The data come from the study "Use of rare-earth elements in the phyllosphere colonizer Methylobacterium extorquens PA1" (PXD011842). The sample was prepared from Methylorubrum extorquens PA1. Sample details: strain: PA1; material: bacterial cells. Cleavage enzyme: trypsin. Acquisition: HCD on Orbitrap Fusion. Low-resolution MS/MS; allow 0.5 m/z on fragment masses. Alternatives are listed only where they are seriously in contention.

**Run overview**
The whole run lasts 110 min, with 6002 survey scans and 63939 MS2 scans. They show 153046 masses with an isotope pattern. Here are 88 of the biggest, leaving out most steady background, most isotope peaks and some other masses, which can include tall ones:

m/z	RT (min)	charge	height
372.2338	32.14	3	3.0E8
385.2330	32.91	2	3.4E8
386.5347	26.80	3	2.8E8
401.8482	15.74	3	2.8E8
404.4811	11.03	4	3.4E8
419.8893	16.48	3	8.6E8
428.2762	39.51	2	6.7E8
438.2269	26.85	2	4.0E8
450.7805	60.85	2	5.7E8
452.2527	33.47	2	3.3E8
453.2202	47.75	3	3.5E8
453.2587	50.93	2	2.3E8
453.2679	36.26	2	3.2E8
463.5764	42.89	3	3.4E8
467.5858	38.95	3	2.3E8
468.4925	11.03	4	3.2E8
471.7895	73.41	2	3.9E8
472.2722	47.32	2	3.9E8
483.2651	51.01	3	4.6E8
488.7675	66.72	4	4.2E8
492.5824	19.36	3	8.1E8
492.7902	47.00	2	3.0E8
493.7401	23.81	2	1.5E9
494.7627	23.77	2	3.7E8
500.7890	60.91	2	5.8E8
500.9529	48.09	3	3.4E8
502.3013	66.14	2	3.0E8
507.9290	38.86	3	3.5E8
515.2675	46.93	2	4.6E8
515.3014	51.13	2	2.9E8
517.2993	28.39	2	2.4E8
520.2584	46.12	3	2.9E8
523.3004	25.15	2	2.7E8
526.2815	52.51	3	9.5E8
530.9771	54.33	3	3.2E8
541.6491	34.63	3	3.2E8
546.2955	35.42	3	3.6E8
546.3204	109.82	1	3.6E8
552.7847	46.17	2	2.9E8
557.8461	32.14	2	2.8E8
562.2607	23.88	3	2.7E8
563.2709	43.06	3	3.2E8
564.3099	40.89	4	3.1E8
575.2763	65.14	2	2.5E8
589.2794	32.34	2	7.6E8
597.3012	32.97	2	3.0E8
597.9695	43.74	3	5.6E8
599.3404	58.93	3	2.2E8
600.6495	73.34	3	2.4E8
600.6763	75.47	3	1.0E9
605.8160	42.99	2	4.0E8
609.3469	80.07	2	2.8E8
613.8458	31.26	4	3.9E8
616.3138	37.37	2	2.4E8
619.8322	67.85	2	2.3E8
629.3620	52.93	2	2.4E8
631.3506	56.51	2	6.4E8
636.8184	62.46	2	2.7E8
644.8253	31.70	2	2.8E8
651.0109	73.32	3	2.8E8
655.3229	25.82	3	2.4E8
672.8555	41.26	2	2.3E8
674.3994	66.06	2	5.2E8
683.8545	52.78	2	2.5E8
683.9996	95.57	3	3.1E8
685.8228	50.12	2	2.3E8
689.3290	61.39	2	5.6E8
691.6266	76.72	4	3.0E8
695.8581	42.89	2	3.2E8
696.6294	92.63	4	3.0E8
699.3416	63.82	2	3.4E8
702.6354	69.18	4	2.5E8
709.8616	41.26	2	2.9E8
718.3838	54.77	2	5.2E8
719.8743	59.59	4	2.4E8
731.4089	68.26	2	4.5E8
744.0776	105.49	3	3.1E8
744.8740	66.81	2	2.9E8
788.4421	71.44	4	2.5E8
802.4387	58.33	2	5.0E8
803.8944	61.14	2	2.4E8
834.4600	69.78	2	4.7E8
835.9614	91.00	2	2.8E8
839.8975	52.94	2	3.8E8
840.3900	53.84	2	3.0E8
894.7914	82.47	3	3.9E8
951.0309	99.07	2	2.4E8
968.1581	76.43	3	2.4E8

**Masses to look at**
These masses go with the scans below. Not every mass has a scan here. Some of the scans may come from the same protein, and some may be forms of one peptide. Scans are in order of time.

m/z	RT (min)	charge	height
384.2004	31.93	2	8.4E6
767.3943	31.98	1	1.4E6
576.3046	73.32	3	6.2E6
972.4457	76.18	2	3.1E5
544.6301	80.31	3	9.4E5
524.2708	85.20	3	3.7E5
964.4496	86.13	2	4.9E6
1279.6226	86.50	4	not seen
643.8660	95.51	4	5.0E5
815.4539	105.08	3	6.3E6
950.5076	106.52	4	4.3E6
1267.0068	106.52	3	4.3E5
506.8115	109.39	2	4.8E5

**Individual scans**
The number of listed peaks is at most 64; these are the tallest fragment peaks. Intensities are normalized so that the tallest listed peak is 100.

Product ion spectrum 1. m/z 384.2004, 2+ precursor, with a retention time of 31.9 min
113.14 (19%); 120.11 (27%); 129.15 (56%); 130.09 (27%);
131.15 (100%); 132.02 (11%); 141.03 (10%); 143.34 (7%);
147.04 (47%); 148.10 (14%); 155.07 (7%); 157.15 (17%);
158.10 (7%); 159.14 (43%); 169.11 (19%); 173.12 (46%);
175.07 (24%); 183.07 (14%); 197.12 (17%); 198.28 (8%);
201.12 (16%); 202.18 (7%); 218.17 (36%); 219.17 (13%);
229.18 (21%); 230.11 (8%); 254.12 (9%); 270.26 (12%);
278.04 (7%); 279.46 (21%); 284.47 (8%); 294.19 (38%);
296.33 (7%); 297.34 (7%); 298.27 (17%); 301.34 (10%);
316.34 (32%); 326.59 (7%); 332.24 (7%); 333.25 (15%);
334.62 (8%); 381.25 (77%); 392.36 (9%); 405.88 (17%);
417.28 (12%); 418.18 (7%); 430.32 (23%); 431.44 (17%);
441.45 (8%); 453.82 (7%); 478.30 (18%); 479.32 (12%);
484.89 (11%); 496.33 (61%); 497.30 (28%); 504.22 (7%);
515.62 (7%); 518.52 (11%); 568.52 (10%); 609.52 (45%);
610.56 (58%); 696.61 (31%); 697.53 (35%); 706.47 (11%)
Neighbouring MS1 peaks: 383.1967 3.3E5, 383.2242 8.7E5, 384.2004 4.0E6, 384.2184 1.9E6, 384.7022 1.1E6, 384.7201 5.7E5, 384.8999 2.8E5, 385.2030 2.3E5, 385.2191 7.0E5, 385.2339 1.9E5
Annotation: 147.04 [y1], 294.19 [y2], 381.25 [y3], 496.33 [y4], 609.52 [y5], 159.14 [b2], 129.15 [y1-H2O], 478.30 [y4-H2O], 296.33 [y5-H2O++], 141.03 [b2-H2O], 254.12 [b3-H2O], 131.15 [a2], 120.11 [imm F]
Rank 1: ASLDSFK
Estimated probability: 99%
Other contenders: none found

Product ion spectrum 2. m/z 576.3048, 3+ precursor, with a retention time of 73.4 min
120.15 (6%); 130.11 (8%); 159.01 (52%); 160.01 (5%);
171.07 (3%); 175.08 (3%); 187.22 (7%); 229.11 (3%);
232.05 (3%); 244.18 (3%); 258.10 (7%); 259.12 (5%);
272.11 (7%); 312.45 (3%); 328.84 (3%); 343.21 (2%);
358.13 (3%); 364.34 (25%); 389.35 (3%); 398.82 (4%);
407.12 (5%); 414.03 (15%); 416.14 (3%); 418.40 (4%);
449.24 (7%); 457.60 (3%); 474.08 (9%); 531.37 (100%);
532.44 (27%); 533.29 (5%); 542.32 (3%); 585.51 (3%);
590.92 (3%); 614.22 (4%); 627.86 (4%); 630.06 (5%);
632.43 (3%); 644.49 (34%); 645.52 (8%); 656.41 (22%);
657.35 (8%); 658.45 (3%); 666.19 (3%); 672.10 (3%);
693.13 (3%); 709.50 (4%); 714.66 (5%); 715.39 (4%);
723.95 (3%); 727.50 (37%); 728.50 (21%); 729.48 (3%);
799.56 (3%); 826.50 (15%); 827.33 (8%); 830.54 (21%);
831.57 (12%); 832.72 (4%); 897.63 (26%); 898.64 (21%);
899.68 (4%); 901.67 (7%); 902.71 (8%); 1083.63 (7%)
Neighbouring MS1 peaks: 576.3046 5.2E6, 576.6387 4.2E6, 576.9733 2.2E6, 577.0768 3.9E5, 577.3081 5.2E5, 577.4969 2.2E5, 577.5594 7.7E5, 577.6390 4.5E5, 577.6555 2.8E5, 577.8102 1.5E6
Annotation: 531.37 [y5], 644.49 [y6], 830.54 [y7], 901.67 [y8], 693.13 [y13++], 585.51 [b5], 656.41 [b6], 727.50 [b7], 364.34 [b7++], 826.50 [b8], 414.03 [b8++], 897.63 [b9], 1083.63 [b10], 709.50 [b7-H2O], 159.01 [imm W], 532.44 [y5 13C], 645.52 [y6 13C], 657.35 [b6 13C], 728.50 [b7 13C], 827.33 [b8 13C], 831.57 [y7 13C]
Rank 1: RADIEAAVAWLGNQGR
Estimated probability: 99%
Other contenders: none found

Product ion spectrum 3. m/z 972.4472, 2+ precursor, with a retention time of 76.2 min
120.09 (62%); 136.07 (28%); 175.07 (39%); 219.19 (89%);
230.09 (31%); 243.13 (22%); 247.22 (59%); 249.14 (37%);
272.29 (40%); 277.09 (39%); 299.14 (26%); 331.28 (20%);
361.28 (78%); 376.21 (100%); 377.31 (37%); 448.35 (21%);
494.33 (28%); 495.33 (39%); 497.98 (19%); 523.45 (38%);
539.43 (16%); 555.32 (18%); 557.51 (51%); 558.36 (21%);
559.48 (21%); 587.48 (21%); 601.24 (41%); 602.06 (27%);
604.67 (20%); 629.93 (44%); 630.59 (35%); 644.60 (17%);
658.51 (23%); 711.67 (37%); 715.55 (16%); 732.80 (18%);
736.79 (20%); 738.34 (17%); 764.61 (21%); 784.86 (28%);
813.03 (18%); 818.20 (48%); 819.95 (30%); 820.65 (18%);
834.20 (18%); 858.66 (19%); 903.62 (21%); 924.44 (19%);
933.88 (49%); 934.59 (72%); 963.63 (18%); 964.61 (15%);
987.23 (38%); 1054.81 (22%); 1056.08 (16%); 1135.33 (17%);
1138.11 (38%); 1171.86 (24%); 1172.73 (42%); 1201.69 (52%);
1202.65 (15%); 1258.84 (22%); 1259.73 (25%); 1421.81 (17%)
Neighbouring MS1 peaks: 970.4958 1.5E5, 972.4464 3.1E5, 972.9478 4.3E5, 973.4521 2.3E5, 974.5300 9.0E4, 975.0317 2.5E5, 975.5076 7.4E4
Annotation: 175.07 [y1], 361.28 [y3], 557.51 [y5], 934.59 [y8], 1201.69 [y11], 601.24 [y11++], 1258.84 [y12], 629.93 [y12++], 1421.81 [y13], 711.67 [y13++], 784.86 [y14++], 247.22 [b2], 376.21 [b3], 523.45 [b4], 539.43 [y5-H2O], 219.19 [a2], 495.33 [a4], 658.51 [a5], 715.55 [a6], 963.63 [p-H2O++], 136.07 [imm Y], 558.36 [y5 13C], 1202.65 [y11 13C]
Rank 1: FVEFYGPGLDDM(+15.99)PVADR
Estimated probability: 99%
Other contenders: none found

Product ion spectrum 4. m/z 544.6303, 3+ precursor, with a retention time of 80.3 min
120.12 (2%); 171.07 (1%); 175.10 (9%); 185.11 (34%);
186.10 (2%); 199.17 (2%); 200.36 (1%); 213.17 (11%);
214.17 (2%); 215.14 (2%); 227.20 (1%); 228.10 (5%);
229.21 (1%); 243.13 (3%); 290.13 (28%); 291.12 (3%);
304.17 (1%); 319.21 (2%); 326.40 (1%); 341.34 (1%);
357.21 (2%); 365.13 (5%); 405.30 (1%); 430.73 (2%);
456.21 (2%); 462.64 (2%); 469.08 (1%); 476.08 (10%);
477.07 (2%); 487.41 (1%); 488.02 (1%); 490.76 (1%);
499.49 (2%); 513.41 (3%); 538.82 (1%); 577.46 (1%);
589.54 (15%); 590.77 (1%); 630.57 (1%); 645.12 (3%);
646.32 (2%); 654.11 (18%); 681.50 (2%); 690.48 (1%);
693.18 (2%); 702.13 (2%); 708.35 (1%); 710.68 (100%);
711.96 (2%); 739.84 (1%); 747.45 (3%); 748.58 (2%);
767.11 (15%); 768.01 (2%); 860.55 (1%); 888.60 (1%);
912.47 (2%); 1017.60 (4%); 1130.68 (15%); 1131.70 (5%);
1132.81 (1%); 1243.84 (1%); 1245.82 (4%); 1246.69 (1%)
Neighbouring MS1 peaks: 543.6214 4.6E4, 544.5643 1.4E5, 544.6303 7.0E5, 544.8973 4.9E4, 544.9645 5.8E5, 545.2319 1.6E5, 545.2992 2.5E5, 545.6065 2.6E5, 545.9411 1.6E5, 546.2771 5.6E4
Annotation: 175.10 [y1], 290.13 [y2], 589.54 [y9++], 654.11 [y10++], 710.68 [y11++], 767.11 [y12++], 213.17 [b2], 185.11 [a2], 476.08 [y7++ or b8++], 120.12 [imm F]
Rank 1: VILENLLRFEDDR
Estimated probability: 99%
Other contenders: none found

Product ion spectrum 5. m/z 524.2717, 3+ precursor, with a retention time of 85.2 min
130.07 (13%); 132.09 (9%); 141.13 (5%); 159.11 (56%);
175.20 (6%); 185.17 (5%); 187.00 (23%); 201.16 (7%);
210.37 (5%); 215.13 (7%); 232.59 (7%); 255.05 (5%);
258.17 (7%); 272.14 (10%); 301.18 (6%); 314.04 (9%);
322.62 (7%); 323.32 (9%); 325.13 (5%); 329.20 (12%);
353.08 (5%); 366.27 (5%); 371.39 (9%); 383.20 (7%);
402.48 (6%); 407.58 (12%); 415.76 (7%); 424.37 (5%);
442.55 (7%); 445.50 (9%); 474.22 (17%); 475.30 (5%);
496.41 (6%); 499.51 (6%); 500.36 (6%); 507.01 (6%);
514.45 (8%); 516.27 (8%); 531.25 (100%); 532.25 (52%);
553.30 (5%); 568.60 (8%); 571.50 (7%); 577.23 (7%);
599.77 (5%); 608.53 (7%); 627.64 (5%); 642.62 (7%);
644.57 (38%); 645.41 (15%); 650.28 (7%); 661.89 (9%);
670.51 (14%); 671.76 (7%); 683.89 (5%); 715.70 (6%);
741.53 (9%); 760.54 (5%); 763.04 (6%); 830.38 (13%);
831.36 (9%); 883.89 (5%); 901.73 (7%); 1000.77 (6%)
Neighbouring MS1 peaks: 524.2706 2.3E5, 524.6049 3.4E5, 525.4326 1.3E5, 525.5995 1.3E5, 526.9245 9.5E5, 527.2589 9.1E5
Relative to scan 2, this peptide measures about 156.10 Da lighter. Shared peaks include scan 2's y5, y6 and y7. Shifted by that mass: scan 2's b6 to 500.36 (b5 here), b7 to 571.50 (b6 here), b9 to 741.53 (b8 here).
Annotation: 175.20 [y1], 474.22 [y4], 531.25 [y5], 644.57 [y6], 830.38 [y7], 415.76 [y7++], 1000.77 [y9], 187.00 [b2], 500.36 [b5], 571.50 [b6], 741.53 [b8], 371.39 [b8++], 553.30 [b6-H2O], 272.14 [a3], 670.51 [b13++ or b7], 159.11 [imm W], 475.30 [y4 13C], 645.41 [y6 13C]
Rank 1: ADIEAAVAWLGNQGR
Estimated probability: 99%
Other contenders: none found

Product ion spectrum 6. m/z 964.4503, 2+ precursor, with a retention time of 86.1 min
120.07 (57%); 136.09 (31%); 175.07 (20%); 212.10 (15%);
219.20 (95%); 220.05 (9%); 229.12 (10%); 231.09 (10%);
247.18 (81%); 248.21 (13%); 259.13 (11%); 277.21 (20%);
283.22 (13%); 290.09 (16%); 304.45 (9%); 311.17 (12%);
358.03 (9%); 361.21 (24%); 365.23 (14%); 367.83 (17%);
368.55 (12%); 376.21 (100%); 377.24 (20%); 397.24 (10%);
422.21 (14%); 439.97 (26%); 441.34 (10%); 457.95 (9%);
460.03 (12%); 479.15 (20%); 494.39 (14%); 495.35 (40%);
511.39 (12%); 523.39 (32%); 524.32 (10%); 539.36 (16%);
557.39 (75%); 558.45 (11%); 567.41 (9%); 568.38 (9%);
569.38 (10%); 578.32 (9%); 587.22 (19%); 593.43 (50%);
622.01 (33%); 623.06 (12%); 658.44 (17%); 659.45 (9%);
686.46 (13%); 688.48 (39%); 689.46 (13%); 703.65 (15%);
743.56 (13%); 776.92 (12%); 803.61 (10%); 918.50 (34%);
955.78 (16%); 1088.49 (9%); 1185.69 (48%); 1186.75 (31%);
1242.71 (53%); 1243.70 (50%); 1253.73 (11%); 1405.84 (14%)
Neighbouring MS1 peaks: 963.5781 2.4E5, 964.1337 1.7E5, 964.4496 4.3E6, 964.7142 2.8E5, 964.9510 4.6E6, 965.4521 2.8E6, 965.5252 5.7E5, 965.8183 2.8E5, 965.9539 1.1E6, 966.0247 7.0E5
Compared with scan 3, this peptide measures about 15.99 Da lighter. Shared peaks include scan 3's b2, b3, b4, y1, y3 and y5. Shifted by that mass, divided by the ion's charge: that scan's y8 to 918.50, y11 to 1185.69, y11++ to 593.43, y12 to 1242.71, y12++ to 622.01.
Annotation: 175.07 [y1], 290.09 [y2], 361.21 [y3], 557.39 [y5], 688.48 [y6], 803.61 [y7], 918.50 [y8], 460.03 [y8++], 1088.49 [y10], 1185.69 [y11], 593.43 [y11++], 1242.71 [y12], 622.01 [y12++], 1405.84 [y13], 703.65 [y13++], 776.92 [y14++], 247.18 [b2], 376.21 [b3], 523.39 [b4], 686.46 [b5], 743.56 [b6], 539.36 [y5-H2O], 229.12 [b2-H2O], 219.20 [a2], 495.35 [a4], 658.44 [a5], 955.78 [p-H2O++], 136.09 [imm Y], 377.24 [b3 13C], 524.32 [b4 13C], 558.45 [y5 13C], 689.46 [y6 13C], 1186.75 [y11 13C], 1243.70 [y12 13C]
Rank 1: FVEFYGPGLDDMPVADR
Estimated probability: 99%
Other contenders: none found

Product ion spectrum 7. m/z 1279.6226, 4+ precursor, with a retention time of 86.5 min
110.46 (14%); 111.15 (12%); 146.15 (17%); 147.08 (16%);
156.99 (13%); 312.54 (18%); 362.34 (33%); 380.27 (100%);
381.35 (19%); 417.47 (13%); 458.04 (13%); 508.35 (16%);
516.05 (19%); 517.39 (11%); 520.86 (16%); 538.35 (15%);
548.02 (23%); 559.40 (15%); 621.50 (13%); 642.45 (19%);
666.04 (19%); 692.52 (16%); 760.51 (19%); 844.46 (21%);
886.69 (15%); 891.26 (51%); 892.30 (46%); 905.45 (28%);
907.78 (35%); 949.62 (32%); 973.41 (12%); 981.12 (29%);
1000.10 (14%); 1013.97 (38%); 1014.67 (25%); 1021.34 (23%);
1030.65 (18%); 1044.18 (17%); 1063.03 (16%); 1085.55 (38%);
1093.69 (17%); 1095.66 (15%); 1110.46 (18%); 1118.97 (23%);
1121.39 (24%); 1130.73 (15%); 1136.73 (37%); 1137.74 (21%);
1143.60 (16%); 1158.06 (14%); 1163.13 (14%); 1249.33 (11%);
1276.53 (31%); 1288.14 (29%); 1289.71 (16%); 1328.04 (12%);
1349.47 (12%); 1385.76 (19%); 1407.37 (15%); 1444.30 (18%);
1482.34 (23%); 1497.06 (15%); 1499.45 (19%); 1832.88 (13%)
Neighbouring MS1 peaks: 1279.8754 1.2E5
Annotation: none made
Rank 1: unassigned

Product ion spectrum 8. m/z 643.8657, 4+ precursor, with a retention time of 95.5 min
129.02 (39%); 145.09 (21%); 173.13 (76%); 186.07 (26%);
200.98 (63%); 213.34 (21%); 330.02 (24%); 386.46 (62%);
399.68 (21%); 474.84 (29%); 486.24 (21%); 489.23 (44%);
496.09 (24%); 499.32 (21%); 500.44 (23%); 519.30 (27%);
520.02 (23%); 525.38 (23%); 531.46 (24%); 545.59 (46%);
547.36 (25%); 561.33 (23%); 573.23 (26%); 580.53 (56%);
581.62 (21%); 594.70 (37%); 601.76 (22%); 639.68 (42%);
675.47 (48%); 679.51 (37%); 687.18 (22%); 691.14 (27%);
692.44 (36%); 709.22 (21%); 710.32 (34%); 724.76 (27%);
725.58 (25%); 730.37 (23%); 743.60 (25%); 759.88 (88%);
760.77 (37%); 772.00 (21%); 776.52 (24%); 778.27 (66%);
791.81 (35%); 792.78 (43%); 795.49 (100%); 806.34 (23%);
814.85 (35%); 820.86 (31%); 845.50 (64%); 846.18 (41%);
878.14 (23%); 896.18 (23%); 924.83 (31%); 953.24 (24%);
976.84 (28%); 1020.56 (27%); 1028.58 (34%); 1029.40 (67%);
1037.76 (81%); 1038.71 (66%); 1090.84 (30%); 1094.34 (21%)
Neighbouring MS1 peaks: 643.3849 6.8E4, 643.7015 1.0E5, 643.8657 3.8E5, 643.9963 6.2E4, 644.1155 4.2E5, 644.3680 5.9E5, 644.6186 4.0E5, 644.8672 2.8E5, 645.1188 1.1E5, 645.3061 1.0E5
Annotation: 547.36 [y4], 675.47 [y5], 776.52 [y6], 976.84 [y8], 545.59 [y9++], 709.22 [y12++], 759.88 [y13++], 845.50 [y15++], 896.18 [y16++], 924.83 [y17++], 1037.76 [y19++], 692.44 [y19+++], 1094.34 [y20++], 791.81 [y22+++], 820.86 [y23+++], 386.46 [b4], 499.32 [b5], 173.13 [a2], 639.68 [p-H2O++++]
Rank 1: LSGKLPEGTTATDLVLTVTQMLRK
Estimated probability: 99%
Other contenders: none found

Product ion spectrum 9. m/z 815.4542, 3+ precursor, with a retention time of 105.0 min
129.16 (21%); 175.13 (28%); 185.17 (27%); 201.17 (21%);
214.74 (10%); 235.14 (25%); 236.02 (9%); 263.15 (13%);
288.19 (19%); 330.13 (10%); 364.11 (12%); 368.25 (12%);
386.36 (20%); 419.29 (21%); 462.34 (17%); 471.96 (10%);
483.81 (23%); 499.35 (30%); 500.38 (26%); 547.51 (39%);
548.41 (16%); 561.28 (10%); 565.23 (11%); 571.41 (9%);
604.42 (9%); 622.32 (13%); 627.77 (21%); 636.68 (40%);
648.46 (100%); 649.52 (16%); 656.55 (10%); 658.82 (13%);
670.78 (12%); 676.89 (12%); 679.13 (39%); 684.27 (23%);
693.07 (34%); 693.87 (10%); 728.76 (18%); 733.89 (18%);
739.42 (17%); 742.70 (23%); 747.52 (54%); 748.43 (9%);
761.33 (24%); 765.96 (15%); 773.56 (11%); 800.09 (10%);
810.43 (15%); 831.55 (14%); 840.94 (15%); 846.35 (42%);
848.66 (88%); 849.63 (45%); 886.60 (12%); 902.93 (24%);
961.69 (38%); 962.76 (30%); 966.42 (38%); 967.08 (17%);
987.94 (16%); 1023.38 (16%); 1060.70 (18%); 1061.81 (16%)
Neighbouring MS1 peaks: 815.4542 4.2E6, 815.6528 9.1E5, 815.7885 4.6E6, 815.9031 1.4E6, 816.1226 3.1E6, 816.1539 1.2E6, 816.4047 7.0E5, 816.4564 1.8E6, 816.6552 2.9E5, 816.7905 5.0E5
Relative to scan 8, this peptide measures about 128.09 Da lighter. The peaks in common include that scan's b4 and b5. Moved by the same mass: scan 8's y4 to 419.29 (y3 here), y5 to 547.51 (y4 here), y6 to 648.46 (y5 here), y8 to 848.66 (y7 here).
Annotation: 175.13 [y1], 288.19 [y2], 419.29 [y3], 547.51 [y4], 648.46 [y5], 747.52 [y6], 848.66 [y7], 961.69 [y8], 1060.70 [y9], 201.17 [b2], 386.36 [b4], 499.35 [b5], 636.68 [b13++], 693.07 [b14++], 742.70 [b15++], 831.55 [y7-NH3], 368.25 [b4-H2O], 548.41 [y4 13C], 649.52 [y5 13C], 748.43 [y6 13C]
Rank 1: LSGKLPEGTTATDLVLTVTQMLR
Estimated probability: 99%
Other contenders: none found

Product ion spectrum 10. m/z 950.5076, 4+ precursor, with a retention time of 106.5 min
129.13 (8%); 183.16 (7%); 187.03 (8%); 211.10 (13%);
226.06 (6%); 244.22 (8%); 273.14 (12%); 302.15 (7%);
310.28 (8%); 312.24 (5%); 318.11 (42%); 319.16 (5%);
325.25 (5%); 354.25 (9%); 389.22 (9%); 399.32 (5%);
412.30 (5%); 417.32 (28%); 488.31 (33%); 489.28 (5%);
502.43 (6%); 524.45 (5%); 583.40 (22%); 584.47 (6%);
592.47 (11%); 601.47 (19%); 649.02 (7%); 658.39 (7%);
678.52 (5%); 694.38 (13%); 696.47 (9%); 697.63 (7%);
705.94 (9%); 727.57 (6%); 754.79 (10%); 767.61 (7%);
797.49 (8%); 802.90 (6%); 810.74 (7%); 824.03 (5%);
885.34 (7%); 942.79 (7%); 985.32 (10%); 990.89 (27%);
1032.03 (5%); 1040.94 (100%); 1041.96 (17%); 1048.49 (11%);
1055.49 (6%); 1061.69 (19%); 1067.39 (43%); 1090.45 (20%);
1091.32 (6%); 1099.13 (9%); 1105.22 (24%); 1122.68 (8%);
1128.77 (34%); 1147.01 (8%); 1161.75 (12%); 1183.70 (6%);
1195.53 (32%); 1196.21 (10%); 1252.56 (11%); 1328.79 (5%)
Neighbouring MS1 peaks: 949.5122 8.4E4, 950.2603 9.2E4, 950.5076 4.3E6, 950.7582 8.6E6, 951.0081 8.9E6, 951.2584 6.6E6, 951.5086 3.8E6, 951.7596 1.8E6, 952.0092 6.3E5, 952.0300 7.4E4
Annotation: 244.22 [y2], 678.52 [y6], 1328.79 [y12], 885.34 [y16++], 942.79 [y17++], 1040.94 [y19++], 694.38 [y19+++], 1090.45 [y20++], 1147.01 [y21++], 1195.53 [y22++], 797.49 [y22+++], 1252.56 [y23++], 990.89 [y27+++], 1067.39 [y30+++], 1128.77 [y32+++], 1161.75 [y33+++], 187.03 [b2], 318.11 [b3], 417.32 [b4], 488.31 [b5], 601.47 [b6], 658.39 [b7], 1055.49 [b11], 1183.70 [b12], 592.47 [b12++], 649.02 [b13++], 705.94 [b14++], 754.79 [b15++], 129.13 [y1-H2O], 399.32 [b4-H2O], 583.40 [b6-H2O], 389.22 [a4], 489.28 [b5 13C], 584.47 [b6-H2O 13C]
Rank 1: DAMVALGGDPQKINPLVPVDLVIDHSVIVDEFGTPK
Estimated probability: 99%
Other contenders: none found

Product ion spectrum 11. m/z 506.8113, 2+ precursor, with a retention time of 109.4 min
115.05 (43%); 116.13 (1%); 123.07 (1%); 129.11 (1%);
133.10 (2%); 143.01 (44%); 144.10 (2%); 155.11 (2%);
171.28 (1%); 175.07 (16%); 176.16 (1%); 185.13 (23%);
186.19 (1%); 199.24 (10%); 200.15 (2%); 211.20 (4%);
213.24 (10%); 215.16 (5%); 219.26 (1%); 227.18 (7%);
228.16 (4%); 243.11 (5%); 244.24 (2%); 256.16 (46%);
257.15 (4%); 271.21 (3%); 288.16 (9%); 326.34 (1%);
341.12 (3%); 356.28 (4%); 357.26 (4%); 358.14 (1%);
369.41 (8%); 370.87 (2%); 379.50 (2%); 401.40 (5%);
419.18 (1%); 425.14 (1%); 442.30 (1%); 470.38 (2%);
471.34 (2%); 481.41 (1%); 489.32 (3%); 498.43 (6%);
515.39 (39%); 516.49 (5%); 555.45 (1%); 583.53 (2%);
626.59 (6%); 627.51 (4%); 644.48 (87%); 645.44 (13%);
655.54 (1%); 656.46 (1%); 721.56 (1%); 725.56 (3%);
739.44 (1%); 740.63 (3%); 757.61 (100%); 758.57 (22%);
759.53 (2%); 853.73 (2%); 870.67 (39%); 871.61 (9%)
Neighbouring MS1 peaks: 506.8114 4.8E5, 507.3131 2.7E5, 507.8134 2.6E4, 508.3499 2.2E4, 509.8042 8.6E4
Annotation: 175.07 [y1], 288.16 [y2], 401.40 [y3], 515.39 [y4], 644.48 [y5], 757.61 [y6], 379.50 [y6++], 870.67 [y7], 143.01 [b1], 256.16 [b2], 369.41 [b3], 725.56 [b6], 271.21 [y2-NH3], 626.59 [y5-H2O], 740.63 [y6-NH3], 115.05 [a1], 516.49 [y4 13C], 645.44 [y5 13C], 758.57 [y6 13C], 871.61 [y7 13C]
Rank 1: (+43.01)-VILENLLR
Estimated probability: 85%
Other contenders: none found

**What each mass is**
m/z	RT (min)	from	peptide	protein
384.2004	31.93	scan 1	ASLDSFK	Aconitate hydratase (B7KPW5)
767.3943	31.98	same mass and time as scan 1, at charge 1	ASLDSFK	Aconitate hydratase (B7KPW5)
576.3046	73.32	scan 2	RADIEAAVAWLGNQGR	Aconitate hydratase (B7KPW5)
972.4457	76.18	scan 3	FVEFYGPGLDDM(+15.99)PVADR	Aconitate hydratase (B7KPW5)
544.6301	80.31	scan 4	VILENLLRFEDDR	Aconitate hydratase (B7KPW5)
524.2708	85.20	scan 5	ADIEAAVAWLGNQGR	Aconitate hydratase (B7KPW5)
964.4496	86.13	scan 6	FVEFYGPGLDDMPVADR	Aconitate hydratase (B7KPW5)
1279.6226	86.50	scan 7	unknown	-
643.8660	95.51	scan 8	LSGKLPEGTTATDLVLTVTQMLRK	Aconitate hydratase (B7KPW5)
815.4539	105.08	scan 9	LSGKLPEGTTATDLVLTVTQMLR	Aconitate hydratase (B7KPW5)
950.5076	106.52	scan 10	DAMVALGGDPQKINPLVPVDLVIDHSVIVDEFGTPK	Aconitate hydratase (B7KPW5)
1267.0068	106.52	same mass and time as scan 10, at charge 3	DAMVALGGDPQKINPLVPVDLVIDHSVIVDEFGTPK	Aconitate hydratase (B7KPW5)
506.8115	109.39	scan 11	(+43.01)-VILENLLR	Aconitate hydratase (B7KPW5)

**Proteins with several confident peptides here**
- Scans 1, 2, 3, 4, 5, 6, 8, 9, 10 and 11: 9 peptides of Aconitate hydratase (Mchl_2862, B7KPW5, Methylorubrum extorquens). These scans cover residues 2-8, 45-57, 61-76, 107-142, 256-279 and 286-302 of its 899 residues.